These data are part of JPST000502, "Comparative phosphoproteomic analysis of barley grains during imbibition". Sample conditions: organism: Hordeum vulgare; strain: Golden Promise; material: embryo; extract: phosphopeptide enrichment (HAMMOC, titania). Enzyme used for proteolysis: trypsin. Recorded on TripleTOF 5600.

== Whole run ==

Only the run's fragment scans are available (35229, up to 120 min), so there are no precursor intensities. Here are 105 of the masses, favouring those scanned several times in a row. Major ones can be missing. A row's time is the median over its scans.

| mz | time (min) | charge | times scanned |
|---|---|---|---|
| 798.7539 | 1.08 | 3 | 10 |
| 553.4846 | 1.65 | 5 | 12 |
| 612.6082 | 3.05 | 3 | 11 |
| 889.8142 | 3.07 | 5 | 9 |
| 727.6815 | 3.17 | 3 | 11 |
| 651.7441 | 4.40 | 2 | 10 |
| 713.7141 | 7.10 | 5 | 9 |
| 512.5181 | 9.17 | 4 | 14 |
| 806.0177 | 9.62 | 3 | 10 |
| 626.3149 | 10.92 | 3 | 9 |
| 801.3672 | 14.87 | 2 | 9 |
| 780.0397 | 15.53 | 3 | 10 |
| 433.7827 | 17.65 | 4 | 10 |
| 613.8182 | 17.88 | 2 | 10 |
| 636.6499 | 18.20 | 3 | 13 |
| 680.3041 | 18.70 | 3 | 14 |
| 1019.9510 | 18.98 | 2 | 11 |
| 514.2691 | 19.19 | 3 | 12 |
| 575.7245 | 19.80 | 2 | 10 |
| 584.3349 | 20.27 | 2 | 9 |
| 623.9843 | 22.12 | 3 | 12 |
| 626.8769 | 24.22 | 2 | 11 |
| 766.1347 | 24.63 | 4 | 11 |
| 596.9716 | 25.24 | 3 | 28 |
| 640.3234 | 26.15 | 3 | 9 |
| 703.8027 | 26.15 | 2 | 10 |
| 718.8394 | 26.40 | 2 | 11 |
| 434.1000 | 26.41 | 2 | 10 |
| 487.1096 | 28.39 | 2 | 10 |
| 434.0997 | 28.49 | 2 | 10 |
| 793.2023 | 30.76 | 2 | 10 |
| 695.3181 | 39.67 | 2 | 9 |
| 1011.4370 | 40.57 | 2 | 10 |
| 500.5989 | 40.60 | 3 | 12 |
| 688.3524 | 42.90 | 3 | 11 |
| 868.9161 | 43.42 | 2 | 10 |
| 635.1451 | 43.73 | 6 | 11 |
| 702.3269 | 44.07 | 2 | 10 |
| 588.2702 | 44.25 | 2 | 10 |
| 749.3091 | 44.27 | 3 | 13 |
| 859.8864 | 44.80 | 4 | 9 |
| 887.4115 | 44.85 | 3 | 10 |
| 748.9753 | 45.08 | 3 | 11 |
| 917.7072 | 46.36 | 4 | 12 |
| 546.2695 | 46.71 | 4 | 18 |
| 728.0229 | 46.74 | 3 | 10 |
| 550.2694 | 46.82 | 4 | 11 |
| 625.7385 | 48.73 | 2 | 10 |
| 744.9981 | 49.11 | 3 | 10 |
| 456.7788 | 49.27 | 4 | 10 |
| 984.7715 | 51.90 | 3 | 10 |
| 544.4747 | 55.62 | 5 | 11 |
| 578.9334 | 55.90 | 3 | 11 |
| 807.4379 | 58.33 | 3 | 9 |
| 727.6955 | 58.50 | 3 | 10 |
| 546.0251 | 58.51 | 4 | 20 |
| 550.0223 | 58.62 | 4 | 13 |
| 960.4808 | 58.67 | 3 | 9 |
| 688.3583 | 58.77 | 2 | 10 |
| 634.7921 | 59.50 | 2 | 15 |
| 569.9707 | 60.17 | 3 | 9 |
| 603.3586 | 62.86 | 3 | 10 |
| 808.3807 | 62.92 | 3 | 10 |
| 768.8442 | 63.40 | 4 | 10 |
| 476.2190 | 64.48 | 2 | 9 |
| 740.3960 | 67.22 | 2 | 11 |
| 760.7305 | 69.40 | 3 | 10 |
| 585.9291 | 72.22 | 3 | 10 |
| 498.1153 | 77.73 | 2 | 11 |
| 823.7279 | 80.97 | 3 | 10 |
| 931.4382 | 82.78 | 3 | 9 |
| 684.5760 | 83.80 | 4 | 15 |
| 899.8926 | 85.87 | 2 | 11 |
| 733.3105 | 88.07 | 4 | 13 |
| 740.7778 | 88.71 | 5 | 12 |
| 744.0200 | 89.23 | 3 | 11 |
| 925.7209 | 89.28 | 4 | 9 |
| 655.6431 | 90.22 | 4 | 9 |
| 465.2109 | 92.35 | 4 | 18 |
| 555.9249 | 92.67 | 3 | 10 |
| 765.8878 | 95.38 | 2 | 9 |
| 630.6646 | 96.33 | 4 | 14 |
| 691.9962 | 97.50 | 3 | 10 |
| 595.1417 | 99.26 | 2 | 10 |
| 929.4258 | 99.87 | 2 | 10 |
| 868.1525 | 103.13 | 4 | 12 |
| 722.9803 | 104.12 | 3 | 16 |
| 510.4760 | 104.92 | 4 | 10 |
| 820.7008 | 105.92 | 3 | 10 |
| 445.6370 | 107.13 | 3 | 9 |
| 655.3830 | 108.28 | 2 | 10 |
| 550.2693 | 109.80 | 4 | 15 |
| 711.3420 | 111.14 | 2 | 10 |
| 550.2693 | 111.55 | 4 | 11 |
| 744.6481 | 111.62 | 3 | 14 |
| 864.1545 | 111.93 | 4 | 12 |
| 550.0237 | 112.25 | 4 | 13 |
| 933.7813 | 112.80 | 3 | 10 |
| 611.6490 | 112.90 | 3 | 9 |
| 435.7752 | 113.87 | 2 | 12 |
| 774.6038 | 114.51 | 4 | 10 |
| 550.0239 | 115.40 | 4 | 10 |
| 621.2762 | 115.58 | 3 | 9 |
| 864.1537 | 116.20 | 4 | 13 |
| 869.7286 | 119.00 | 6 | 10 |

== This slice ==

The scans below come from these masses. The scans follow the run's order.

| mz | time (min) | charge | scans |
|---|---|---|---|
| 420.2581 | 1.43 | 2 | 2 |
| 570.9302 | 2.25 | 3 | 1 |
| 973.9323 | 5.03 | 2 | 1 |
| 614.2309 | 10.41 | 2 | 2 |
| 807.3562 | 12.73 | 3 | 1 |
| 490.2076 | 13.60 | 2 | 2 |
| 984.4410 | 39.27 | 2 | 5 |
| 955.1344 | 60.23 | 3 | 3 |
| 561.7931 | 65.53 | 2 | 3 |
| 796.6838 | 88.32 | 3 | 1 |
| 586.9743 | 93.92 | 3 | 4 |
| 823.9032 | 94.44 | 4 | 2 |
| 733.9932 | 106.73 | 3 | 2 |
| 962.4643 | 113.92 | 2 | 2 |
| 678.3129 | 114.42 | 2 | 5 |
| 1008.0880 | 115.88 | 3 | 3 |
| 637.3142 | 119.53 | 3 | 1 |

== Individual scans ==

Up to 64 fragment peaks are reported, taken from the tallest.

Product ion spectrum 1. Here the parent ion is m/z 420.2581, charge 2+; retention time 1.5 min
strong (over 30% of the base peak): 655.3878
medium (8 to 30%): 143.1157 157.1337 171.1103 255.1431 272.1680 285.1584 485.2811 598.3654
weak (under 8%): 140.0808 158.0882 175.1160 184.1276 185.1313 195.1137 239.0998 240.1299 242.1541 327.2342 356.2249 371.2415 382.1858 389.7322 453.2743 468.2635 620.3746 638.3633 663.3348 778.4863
Leading candidate: AIGINVPR
Match probability: 0.99
Explained peaks: a2 at 157.1337 | y1 at 175.1160 | b2 at 185.1313 | b3 at 242.1541 | y2-NH3 at 255.1431 | y2 at 272.1680 | y3 at 371.2415 | y4-NH3 at 468.2635 | y4 at 485.2811 | y5 at 598.3654 | y6-NH3 at 638.3633 | y6 at 655.3878

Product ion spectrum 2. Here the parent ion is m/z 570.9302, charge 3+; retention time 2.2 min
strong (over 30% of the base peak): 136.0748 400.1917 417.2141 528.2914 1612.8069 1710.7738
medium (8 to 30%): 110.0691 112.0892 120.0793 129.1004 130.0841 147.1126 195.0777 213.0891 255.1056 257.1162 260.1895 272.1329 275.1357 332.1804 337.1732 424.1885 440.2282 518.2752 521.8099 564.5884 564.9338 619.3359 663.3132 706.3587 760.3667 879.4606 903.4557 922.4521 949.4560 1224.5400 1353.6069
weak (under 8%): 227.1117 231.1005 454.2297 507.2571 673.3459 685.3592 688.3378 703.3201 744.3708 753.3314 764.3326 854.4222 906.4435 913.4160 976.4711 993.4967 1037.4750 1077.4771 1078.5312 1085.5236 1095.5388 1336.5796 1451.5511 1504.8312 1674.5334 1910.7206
Leading candidate: RDQKYS(+79.97)FSTEELK
Match probability: 0.98
Explained peaks: F immonium at 120.0793 | y1-H2O at 129.1004 | y1-NH3 at 130.0841 | Y immonium at 136.0748 | y1 at 147.1126 | b2-NH3 at 255.1056 | b2 at 272.1329 | b5-H2O++ at 337.1732 | b3 at 400.1917 | b7-H3PO4++ at 454.2297 | y4 at 518.2752 | b4 at 528.2914 | precursor-H2O+++ at 564.9338 | y5 at 619.3359 | b5-H2O at 673.3459 | y6-H2O at 688.3378 | y6 at 706.3587 | b6-H3PO4 at 760.3667 | y8-H3PO4 at 922.4521 | y9-H3PO4 at 1085.5236 | b9-H3PO4 at 1095.5388 | b10-H3PO4 at 1224.5400 | b11-H3PO4 at 1353.6069 | precursor at 1710.7738

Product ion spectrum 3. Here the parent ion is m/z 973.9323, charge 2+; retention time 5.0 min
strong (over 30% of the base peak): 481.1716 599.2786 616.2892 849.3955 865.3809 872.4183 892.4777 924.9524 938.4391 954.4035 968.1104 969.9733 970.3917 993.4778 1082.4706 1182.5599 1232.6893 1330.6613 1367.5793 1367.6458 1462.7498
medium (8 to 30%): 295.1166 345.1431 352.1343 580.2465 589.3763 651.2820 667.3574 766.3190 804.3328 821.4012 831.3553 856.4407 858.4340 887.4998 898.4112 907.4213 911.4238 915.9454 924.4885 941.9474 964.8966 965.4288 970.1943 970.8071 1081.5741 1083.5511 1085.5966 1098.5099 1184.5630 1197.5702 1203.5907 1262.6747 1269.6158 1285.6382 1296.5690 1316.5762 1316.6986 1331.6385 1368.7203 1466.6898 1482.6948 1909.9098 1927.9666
Leading candidate: M(+15.99)FGEVADVKPLLS(+79.97)GSWD
Match probability: 0.60
Alternatives: M(+15.99)FGEVADVKPLLSGS(+79.97)WD (prob. 0.40)
Explained peaks (first sequence): b2 at 295.1166 | b3 at 352.1343 | b4 at 481.1716 | b5 at 580.2465 | b6 at 651.2820 | b7 at 766.3190 | y8-H3PO4 at 856.4407 | b16-H3PO4++ at 858.4340 | b8 at 865.3809 | b16-H2O++ at 898.4112 | b16++ at 907.4213 | precursor-H3PO4++ at 924.9524 | y8 at 954.4035 | precursor-NH3++ at 965.4288 | b9 at 993.4778 | y9 at 1082.4706 | b11 at 1203.5907 | y11 at 1296.5690 | b12 at 1316.6986 | y12 at 1367.6458 | y13-H3PO4 at 1368.7203 | y13 at 1466.6898

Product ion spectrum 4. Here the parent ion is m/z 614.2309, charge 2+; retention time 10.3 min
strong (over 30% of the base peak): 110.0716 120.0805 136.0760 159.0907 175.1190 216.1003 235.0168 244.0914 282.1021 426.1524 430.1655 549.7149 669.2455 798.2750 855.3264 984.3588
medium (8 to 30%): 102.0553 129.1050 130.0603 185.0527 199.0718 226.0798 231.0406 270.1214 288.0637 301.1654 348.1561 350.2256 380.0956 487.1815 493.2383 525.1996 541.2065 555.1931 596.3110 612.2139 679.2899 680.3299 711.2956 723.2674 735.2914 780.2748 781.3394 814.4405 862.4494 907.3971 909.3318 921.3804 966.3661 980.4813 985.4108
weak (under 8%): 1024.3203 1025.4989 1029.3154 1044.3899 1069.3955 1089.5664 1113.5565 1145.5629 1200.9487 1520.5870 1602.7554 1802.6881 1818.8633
Leading candidate: NEWGWC(+305.07)K
Match probability: 0.65
Alternatives: something unlisted (prob. 0.35)
Explained peaks: E immonium at 102.0553 | W immonium at 159.0907 | a2 at 216.1003 | b2-H2O at 226.0798 | b2 at 244.0914 | b3 at 430.1655 | b4 at 487.1815 | y2 at 555.1931 | y4-H2O at 780.2748 | y4 at 798.2750 | y5 at 984.3588

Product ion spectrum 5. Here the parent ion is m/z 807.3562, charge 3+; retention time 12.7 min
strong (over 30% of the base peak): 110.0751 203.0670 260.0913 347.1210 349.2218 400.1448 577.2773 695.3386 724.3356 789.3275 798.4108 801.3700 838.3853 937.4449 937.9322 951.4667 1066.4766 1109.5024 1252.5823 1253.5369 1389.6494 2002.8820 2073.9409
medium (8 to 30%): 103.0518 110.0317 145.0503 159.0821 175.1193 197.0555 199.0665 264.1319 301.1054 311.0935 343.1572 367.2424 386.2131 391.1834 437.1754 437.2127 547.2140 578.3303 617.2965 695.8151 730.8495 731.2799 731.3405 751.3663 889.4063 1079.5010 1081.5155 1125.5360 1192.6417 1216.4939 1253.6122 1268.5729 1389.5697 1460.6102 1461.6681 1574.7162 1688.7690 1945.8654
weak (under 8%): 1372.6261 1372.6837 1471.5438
Leading candidate: DSGSAEANDLAHWDLNFWSER
Match probability: 0.99
Explained peaks: y1 at 175.1193 | b2 at 203.0670 | b3 at 260.0913 | b4 at 347.1210 | b5-H2O at 400.1448 | internal DLAH at 437.2127 | y4 at 577.2773 | y5 at 724.3356 | y11++ at 730.8495 | y6 at 838.3853 | y15++ at 937.4449 | y7 at 951.4667 | y8 at 1066.4766 | y19++ at 1109.5024 | y9 at 1252.5823 | y10-NH3 at 1372.6261 | y10 at 1389.6494 | y13 at 1688.7690 | y16 at 2002.8820 | y17 at 2073.9409

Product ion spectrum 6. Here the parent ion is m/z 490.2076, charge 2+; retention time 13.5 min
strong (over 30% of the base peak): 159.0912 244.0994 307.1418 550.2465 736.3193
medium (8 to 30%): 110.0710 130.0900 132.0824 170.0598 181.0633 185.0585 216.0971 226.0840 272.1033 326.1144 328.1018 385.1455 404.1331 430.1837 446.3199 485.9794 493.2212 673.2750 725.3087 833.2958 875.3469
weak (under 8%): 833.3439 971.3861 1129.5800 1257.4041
Leading candidate: NEWGWC(+57.02)K
Match probability: 0.95
Explained peaks: W immonium at 159.0912 | a2 at 216.0971 | b2-H2O at 226.0840 | y2 at 307.1418 | internal WGW at 430.1837 | y3 at 493.2212 | y4 at 550.2465 | b5 at 673.2750 | y5 at 736.3193 | b6 at 833.2958

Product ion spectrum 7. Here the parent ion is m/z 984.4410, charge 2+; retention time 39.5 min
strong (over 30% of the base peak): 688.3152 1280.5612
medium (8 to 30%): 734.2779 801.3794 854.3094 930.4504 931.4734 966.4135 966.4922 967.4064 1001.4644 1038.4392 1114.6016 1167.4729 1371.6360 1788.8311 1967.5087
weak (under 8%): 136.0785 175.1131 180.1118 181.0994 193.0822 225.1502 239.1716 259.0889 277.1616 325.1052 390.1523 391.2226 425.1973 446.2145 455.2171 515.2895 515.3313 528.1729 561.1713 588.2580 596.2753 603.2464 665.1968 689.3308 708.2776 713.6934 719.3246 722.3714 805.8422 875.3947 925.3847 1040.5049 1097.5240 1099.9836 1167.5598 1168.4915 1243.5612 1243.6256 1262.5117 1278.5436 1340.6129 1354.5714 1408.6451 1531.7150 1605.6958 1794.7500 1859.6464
Leading candidate: LYC(+57.02)C(+57.02)QELAEIPQQC(+57.02)R
Match probability: 0.99
Explained peaks: Y immonium at 136.0785 | y5 at 688.3152 | b6 at 854.3094 | y7 at 930.4504 | b7 at 967.4064 | y8 at 1001.4644 | b8 at 1038.4392 | y9-NH3 at 1097.5240 | b9 at 1167.4729 | y10 at 1243.6256 | b10 at 1280.5612 | y12 at 1531.7150

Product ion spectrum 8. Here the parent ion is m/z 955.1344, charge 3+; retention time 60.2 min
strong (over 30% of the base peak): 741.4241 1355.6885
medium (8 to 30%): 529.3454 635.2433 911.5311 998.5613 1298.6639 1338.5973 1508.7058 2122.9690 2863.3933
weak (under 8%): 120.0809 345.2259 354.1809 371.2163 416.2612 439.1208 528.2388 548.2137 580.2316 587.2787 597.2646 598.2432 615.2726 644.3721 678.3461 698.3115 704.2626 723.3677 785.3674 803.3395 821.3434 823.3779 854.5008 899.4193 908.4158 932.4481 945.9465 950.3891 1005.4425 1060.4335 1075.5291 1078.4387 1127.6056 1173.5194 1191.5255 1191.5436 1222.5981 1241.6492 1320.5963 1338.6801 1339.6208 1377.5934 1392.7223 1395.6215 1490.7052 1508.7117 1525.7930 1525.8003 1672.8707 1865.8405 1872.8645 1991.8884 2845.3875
Leading candidate: SPSS(+79.97)PVSVEQLFGIGGNESGIPDIAGLR
Match probability: 0.55
Alternatives: S(+79.97)PSSPVSVEQLFGIGGNESGIPDIAGLR (prob. 0.20); SPS(+79.97)SPVSVEQLFGIGGNESGIPDIAGLR (prob. 0.20)
Explained peaks (first sequence): F immonium at 120.0809 | y3 at 345.2259 | y7++ at 371.2163 | y4 at 416.2612 | b4 at 439.1208 | y5 at 529.3454 | internal PSS(+79.97)PV at 548.2137 | b6 at 635.2433 | y6 at 644.3721 | y14++ at 678.3461 | b7-H2O at 704.2626 | b8-H3PO4 at 723.3677 | y7 at 741.4241 | b8-H2O at 803.3395 | b8 at 821.3434 | y8 at 854.5008 | y9 at 911.5311 | b9 at 950.3891 | y10 at 998.5613 | b10-H2O at 1060.4335 | b10 at 1078.4387 | y11 at 1127.6056 | b11-H2O at 1173.5194 | b11 at 1191.5255 | y12 at 1241.6492 | y13 at 1298.6639 | b12-H2O at 1320.5963 | b12 at 1338.5973 | y14 at 1355.6885 | b13-H2O at 1377.5934 | b13 at 1395.6215 | b14-H2O at 1490.7052 | b14 at 1508.7058 | y16 at 1525.8003 | y17 at 1672.8707 | b18 at 1865.8405 | b20-H2O at 1991.8884 | b21 at 2122.9690 | precursor at 2863.3933

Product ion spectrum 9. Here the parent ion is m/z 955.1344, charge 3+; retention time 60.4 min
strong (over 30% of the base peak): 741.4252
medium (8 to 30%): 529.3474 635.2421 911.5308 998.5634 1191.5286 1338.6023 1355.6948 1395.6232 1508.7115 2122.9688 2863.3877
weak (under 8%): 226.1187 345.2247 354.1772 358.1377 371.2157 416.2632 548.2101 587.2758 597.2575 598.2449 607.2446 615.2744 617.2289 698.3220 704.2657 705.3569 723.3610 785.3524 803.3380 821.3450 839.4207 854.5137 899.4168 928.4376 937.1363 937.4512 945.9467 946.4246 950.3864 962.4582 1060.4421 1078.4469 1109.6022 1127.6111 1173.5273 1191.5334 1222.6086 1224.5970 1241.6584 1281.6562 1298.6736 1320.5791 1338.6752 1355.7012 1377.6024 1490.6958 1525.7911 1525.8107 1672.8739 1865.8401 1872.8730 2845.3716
Leading candidate: SPSS(+79.97)PVSVEQLFGIGGNESGIPDIAGLR
Match probability: 0.65
Alternatives: SPS(+79.97)SPVSVEQLFGIGGNESGIPDIAGLR (prob. 0.20); S(+79.97)PSSPVSVEQLFGIGGNESGIPDIAGLR (prob. 0.15)
Explained peaks (first sequence): y3 at 345.2247 | internal GGNE at 358.1377 | y7++ at 371.2157 | y4 at 416.2632 | y5 at 529.3474 | internal PSS(+79.97)PV at 548.2101 | b6-H2O at 617.2289 | b6 at 635.2421 | b7-H2O at 704.2657 | b8-H3PO4 at 723.3610 | y7 at 741.4252 | b8-H2O at 803.3380 | b8 at 821.3450 | y8 at 854.5137 | y9 at 911.5308 | b9 at 950.3864 | y10 at 998.5634 | b10-H2O at 1060.4421 | b10 at 1078.4469 | y11-H2O at 1109.6022 | y11 at 1127.6111 | b11-H2O at 1173.5273 | b11 at 1191.5286 | y12 at 1241.6584 | y13-NH3 at 1281.6562 | y13 at 1298.6736 | b12-H2O at 1320.5791 | b12 at 1338.6023 | y14-NH3 at 1338.6752 | y14 at 1355.6948 | b13-H2O at 1377.6024 | b13 at 1395.6232 | b14-H2O at 1490.6958 | b14 at 1508.7115 | y16 at 1525.7911 | y17 at 1672.8739 | b18 at 1865.8401 | b21 at 2122.9688 | precursor at 2863.3877

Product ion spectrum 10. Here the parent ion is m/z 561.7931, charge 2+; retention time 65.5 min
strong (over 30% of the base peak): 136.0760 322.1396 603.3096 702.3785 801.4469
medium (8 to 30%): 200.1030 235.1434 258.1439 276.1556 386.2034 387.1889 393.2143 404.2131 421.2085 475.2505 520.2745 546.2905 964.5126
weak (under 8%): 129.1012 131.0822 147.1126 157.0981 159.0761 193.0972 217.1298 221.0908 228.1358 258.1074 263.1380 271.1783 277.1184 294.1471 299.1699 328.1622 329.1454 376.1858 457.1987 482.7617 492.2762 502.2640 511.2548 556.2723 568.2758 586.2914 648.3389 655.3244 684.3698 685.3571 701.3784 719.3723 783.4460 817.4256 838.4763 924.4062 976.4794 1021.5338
Leading candidate: TGYVVGAAQEK
Match probability: 0.99
Explained peaks: y1-H2O at 129.1012 | a2 at 131.0822 | Y immonium at 136.0760 | y1 at 147.1126 | internal VG at 157.0981 | b2 at 159.0761 | internal GY-CO at 193.0972 | internal AQ at 200.1030 | internal GY at 221.0908 | internal VGA at 228.1358 | internal YV-CO at 235.1434 | internal QE at 258.1074 | y2-H2O at 258.1439 | internal YV at 263.1380 | y2 at 276.1556 | a3 at 294.1471 | internal VGAA at 299.1699 | b3 at 322.1396 | internal GAAQ at 328.1622 | internal AQE at 329.1454 | y3-H2O at 386.2034 | y3-NH3 at 387.1889 | a4 at 393.2143 | y3 at 404.2131 | b4 at 421.2085 | y4 at 475.2505 | y9++ at 482.7617 | b5-H2O at 502.2640 | b5 at 520.2745 | y5 at 546.2905 | y6-NH3 at 586.2914 | y6 at 603.3096 | b7 at 648.3389 | y7-H2O at 684.3698 | y7-NH3 at 685.3571 | y7 at 702.3785 | b8 at 719.3723 | y8-H2O at 783.4460 | y8 at 801.4469 | y9 at 964.5126 | b10 at 976.4794 | y10 at 1021.5338

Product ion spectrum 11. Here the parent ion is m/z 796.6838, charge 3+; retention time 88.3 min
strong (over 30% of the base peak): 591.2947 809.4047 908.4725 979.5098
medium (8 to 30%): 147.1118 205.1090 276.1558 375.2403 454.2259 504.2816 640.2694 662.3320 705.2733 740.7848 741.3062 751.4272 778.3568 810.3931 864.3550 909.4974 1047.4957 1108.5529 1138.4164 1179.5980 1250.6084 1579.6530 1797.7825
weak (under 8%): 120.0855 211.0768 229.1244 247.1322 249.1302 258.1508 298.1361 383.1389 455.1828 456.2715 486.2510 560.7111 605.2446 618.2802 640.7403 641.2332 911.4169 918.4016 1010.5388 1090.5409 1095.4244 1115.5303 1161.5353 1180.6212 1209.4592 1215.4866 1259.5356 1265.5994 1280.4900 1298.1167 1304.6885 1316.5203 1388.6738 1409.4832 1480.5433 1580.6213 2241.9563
Leading candidate: ANC(+305.07)IDSTQAAEAVFASEVEK
Match probability: 0.80
Alternatives: something unlisted (prob. 0.20)
Explained peaks: y1 at 147.1118 | y2 at 276.1558 | y4-H2O at 486.2510 | y5 at 591.2947 | y6 at 662.3320 | y7 at 809.4047 | y8 at 908.4725 | y9 at 979.5098 | y10-H2O at 1090.5409 | y10 at 1108.5529 | b8 at 1138.4164 | y11 at 1179.5980 | b9 at 1209.4592 | y12 at 1250.6084 | b10 at 1280.4900 | b12 at 1480.5433 | b13 at 1579.6530 | b19 at 2241.9563

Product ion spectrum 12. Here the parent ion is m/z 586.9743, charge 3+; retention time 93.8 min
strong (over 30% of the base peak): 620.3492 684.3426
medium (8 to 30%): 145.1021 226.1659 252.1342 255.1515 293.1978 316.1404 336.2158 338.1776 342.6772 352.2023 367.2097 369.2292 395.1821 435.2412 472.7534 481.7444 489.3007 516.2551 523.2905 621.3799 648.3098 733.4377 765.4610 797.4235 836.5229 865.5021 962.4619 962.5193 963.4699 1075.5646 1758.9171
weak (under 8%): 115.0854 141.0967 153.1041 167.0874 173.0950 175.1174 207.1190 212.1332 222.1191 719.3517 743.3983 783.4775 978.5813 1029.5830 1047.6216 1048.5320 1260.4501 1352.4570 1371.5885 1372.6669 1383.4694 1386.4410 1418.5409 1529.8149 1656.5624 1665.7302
Leading candidate: RKS(+79.97)PVATAALPAM(+15.99)PPR
Match probability: 0.90
Explained peaks: y1 at 175.1174 | y6++ at 342.6772 | y3-NH3 at 352.2023 | y3 at 369.2292 | b9++ at 481.7444 | b10-H3PO4++ at 489.3007 | y4 at 516.2551 | y5-CH4SO at 523.2905 | y6-CH4SO at 620.3492 | b6-H3PO4 at 621.3799 | b5 at 648.3098 | y6 at 684.3426 | b6 at 719.3517 | y7 at 797.4235 | b9 at 962.4619 | b10 at 1075.5646 | b13-H2O at 1372.6669

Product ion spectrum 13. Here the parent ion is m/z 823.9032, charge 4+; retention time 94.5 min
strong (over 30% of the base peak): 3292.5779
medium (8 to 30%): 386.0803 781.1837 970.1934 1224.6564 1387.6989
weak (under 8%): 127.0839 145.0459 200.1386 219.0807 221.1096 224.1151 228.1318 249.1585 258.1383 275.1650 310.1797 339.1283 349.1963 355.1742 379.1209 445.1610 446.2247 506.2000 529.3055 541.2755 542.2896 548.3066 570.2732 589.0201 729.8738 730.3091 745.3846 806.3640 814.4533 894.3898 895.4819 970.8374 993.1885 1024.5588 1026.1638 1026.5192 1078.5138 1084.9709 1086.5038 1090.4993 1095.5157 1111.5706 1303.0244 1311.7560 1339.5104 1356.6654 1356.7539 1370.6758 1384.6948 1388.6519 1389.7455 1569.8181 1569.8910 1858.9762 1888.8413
Leading candidate: not identified

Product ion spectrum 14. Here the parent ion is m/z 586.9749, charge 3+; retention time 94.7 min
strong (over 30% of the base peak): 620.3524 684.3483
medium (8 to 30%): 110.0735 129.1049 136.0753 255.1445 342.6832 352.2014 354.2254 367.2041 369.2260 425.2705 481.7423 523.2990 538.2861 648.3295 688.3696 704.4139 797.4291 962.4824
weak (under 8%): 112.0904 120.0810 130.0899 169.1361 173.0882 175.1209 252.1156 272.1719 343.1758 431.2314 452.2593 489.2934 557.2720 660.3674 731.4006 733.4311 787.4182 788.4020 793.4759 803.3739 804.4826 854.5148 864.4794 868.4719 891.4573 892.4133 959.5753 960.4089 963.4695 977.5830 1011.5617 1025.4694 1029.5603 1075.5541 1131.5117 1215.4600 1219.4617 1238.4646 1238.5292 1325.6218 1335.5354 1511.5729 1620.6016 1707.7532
Same precursor as scan 12. Recurring here: scan 12's b9, b9++, b10, y1, y3, y6, y6++ and y7.
Leading candidate: RKS(+79.97)PVATAALPAM(+15.99)PPR
Match probability: 0.95
Explained peaks: y1 at 175.1209 | y2-NH3 at 255.1445 | y2 at 272.1719 | y6++ at 342.6832 | y3-NH3 at 352.2014 | b3-H3PO4 at 354.2254 | y3 at 369.2260 | y4-CH4SO at 452.2593 | b9++ at 481.7423 | b10-H3PO4++ at 489.2934 | y5-CH4SO at 523.2990 | b10++ at 538.2861 | y6-CH4SO at 620.3524 | b5 at 648.3295 | y6 at 684.3483 | y7-CH4SO at 733.4311 | b8-H3PO4 at 793.4759 | y7 at 797.4291 | b7-NH3 at 803.3739 | y8 at 868.4719 | b8 at 891.4573 | b9 at 962.4824 | b10-H3PO4 at 977.5830 | b10 at 1075.5541

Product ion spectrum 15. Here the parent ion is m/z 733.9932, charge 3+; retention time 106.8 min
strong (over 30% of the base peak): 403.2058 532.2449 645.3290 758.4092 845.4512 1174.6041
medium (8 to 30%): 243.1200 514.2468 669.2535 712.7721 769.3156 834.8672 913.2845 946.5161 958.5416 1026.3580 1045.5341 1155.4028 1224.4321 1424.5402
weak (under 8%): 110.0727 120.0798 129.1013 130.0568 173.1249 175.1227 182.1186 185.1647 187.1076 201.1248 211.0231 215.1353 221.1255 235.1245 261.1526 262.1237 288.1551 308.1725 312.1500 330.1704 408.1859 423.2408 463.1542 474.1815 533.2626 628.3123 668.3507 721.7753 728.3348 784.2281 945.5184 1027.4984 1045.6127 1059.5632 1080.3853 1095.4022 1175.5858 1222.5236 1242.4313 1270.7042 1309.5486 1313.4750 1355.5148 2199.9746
Leading candidate: DC(+305.07)FNQIESLSLLENNR
Match probability: 0.85
Alternatives: something unlisted (prob. 0.15)
Explained peaks: F immonium at 120.0798 | internal SLS at 288.1551 | y3 at 403.2058 | y4 at 532.2449 | y5-NH3 at 628.3123 | y5 at 645.3290 | y6 at 758.4092 | y7 at 845.4512 | b5 at 913.2845 | y8 at 958.5416 | b6 at 1026.3580 | b7 at 1155.4028 | y10 at 1174.6041 | b8-H2O at 1224.4321 | b8 at 1242.4313 | b9 at 1355.5148 | b10-H2O at 1424.5402

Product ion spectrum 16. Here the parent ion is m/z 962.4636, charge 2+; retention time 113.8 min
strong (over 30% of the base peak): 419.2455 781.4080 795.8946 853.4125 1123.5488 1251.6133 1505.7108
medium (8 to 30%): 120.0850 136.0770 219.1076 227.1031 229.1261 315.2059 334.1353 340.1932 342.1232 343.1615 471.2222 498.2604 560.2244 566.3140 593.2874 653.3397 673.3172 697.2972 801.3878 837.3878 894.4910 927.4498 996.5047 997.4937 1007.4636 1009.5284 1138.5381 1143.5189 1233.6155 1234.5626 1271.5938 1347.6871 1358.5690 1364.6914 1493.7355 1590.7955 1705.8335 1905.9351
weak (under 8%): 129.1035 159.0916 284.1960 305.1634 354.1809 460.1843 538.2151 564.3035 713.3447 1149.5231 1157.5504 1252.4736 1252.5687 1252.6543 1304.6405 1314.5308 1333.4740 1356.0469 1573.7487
Leading candidate: FADPELQNDIQSFPFR
Match probability: 0.99
Explained peaks: internal PE at 227.1031 | y2-NH3 at 305.1634 | b3 at 334.1353 | internal NDI at 343.1615 | y3 at 419.2455 | internal LQND at 471.2222 | b5 at 560.2244 | y4 at 566.3140 | y5 at 653.3397 | b6 at 673.3172 | y6 at 781.4080 | y13++ at 795.8946 | b7 at 801.3878 | y14++ at 853.4125 | y7 at 894.4910 | y8 at 1009.5284 | y9 at 1123.5488 | b10 at 1143.5189 | y10-H2O at 1233.6155 | y10-NH3 at 1234.5626 | y10 at 1251.6133 | b11 at 1271.5938 | y11-NH3 at 1347.6871 | y11 at 1364.6914 | y12 at 1493.7355 | b13 at 1505.7108 | y13-NH3 at 1573.7487 | y13 at 1590.7955 | y14 at 1705.8335

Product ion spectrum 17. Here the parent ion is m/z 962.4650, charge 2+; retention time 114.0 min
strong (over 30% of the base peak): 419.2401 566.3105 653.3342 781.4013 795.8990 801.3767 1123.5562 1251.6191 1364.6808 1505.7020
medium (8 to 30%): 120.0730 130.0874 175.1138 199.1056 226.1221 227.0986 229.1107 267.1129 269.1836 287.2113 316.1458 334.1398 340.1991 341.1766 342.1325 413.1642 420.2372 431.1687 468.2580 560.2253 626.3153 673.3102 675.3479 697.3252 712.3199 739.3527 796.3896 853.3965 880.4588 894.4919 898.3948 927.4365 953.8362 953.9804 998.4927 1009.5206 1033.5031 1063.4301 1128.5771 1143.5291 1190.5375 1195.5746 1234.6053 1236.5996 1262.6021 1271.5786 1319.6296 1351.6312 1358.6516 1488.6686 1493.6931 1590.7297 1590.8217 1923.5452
The same precursor as scan 16 and at about the same time. Recurring here: scan 16's y7, y8, y9, y10, y11, y13, y13++ and y14++.
Leading candidate: FADPELQNDIQSFPFR
Match probability: 0.99
Explained peaks: b3 at 334.1398 | internal DPE at 342.1325 | internal ADPE at 413.1642 | y3 at 419.2401 | b5 at 560.2253 | y4 at 566.3105 | y10++ at 626.3153 | y5 at 653.3342 | b6 at 673.3102 | y6 at 781.4013 | y13++ at 795.8990 | b7 at 801.3767 | y14++ at 853.3965 | y7 at 894.4919 | b8-NH3 at 898.3948 | y8 at 1009.5206 | y9 at 1123.5562 | b10 at 1143.5291 | y10-NH3 at 1234.6053 | y10 at 1251.6191 | b11 at 1271.5786 | y11 at 1364.6808 | b13-NH3 at 1488.6686 | b13 at 1505.7020 | y13 at 1590.8217

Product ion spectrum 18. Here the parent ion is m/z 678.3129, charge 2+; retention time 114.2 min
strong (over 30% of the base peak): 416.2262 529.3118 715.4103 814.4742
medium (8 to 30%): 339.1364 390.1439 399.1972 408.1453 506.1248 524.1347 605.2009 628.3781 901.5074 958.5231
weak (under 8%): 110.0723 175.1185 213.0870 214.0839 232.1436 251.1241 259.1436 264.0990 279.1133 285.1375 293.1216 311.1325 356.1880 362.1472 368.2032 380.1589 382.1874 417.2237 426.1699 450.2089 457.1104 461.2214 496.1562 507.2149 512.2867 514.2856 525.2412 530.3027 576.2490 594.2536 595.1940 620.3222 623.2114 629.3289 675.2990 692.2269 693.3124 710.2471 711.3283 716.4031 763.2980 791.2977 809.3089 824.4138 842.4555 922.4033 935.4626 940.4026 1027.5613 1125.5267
Leading candidate: ETS(+79.97)GSVSVLPSGR
Match probability: 0.98
Explained peaks: y1 at 175.1185 | b2-H2O at 213.0870 | y2 at 232.1436 | y4-NH3 at 399.1972 | y4 at 416.2262 | y5-NH3 at 512.2867 | y11-H3PO4++ at 514.2856 | b5-H2O at 524.1347 | y5 at 529.3118 | b6-H2O at 623.2114 | y6 at 628.3781 | precursor-H3PO4++ at 629.3289 | b7-H2O at 710.2471 | y7 at 715.4103 | b8-H2O at 809.3089 | y8 at 814.4742 | y9 at 901.5074 | b9-H2O at 922.4033 | b9 at 940.4026 | y10 at 958.5231 | y11-H3PO4 at 1027.5613 | y11 at 1125.5267

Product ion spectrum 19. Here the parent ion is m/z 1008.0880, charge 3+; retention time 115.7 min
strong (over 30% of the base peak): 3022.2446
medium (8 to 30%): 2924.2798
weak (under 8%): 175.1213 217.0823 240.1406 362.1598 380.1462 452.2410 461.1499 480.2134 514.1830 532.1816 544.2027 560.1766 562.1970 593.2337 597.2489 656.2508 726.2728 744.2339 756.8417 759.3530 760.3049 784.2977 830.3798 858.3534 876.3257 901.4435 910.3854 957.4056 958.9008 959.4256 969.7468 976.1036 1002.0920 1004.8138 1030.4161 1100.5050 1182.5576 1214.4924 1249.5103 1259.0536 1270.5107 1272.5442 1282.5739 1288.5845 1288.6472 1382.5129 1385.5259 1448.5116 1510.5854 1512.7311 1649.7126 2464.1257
Leading candidate: SEEDTYGS(+79.97)GYGRKPQQEEAAYGSGYGR
Match probability: 0.40
Alternatives: SEEDTY(+79.97)GSGYGRKPQQEEAAYGSGYGR (prob. 0.30); SEEDTYGSGY(+79.97)GRKPQQEEAAYGSGYGR (prob. 0.15)
Explained peaks (first sequence): y1 at 175.1213 | b2 at 217.0823 | b4 at 461.1499 | b5 at 562.1970 | y14++ at 756.8417 | y7 at 759.3530 | y8 at 830.3798 | precursor-H2O+++ at 1002.0920 | y21-H3PO4++ at 1100.5050 | y12-NH3 at 1270.5107 | y23-H2O++ at 1272.5442 | b12 at 1382.5129 | b13 at 1510.5854 | y23-H3PO4 at 2464.1257 | precursor at 3022.2446

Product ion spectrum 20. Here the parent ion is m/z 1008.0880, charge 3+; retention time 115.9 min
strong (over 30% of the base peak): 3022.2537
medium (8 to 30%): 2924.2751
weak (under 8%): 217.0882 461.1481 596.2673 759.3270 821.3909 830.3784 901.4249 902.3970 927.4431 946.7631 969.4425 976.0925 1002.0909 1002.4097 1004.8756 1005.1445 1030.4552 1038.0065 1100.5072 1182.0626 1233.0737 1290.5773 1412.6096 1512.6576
Leading candidate: SEEDTYGS(+79.97)GYGRKPQQEEAAYGSGYGR
Match probability: 0.80
Alternatives: something unlisted (prob. 0.20)
Explained peaks: b4 at 461.1481 | y6 at 596.2673 | y7 at 759.3270 | y8 at 830.3784 | y9 at 901.4249 | y17++ at 927.4431 | precursor-H2O+++ at 1002.0909 | precursor-NH3+++ at 1002.4097 | y10 at 1030.4552 | y21-H3PO4++ at 1100.5072 | y22-H3PO4++ at 1182.0626 | b13-H3PO4 at 1412.6096 | y14 at 1512.6576

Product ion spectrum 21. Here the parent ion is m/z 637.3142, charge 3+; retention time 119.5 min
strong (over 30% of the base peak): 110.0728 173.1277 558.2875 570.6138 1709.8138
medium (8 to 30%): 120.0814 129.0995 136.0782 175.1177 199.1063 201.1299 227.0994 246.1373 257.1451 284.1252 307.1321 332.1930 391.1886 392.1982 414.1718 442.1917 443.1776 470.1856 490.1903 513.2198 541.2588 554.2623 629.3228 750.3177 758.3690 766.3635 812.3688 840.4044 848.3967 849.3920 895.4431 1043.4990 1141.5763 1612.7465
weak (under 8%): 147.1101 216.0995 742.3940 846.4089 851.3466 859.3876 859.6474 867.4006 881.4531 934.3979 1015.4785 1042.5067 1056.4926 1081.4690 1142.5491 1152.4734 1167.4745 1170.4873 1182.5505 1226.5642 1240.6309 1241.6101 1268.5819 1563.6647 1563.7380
Leading candidate: TVPENEVVFHEAPEGQK
Match probability: 0.99
Explained peaks: H immonium at 110.0728 | F immonium at 120.0814 | y1 at 147.1101 | a2 at 173.1277 | internal PEG at 284.1252 | y3 at 332.1930 | internal PENE at 470.1856 | b5 at 541.2588 | y5 at 558.2875 | y6 at 629.3228 | y7 at 758.3690 | y15-H2O++ at 846.4089 | y8 at 895.4431 | y9 at 1042.5067 | y10 at 1141.5763 | y11 at 1240.6309 | y14 at 1612.7465 | y15 at 1709.8138

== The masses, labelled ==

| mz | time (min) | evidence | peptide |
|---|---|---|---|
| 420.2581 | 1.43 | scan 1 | AIGINVPR |
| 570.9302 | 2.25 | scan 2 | RDQKYS(+79.97)FSTEELK |
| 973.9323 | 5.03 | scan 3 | M(+15.99)FGEVADVKPLLS(+79.97)GSWD (site uncertain) |
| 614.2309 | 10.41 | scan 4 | NEWGWC(+305.07)K (uncertain) |
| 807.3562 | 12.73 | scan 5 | DSGSAEANDLAHWDLNFWSER |
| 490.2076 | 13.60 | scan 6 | NEWGWC(+57.02)K |
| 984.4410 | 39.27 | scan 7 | LYC(+57.02)C(+57.02)QELAEIPQQC(+57.02)R |
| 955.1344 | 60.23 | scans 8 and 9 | SPSS(+79.97)PVSVEQLFGIGGNESGIPDIAGLR (site uncertain) |
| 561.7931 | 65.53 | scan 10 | TGYVVGAAQEK |
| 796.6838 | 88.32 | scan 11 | ANC(+305.07)IDSTQAAEAVFASEVEK (uncertain) |
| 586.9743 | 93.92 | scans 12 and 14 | RKS(+79.97)PVATAALPAM(+15.99)PPR |
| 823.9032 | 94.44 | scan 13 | unassigned |
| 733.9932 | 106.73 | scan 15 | DC(+305.07)FNQIESLSLLENNR |
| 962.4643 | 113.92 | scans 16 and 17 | FADPELQNDIQSFPFR |
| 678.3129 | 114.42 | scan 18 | ETS(+79.97)GSVSVLPSGR |
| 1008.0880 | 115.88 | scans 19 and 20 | SEEDTYGS(+79.97)GYGRKPQQEEAAYGSGYGR (uncertain) |
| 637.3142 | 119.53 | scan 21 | TVPENEVVFHEAPEGQK |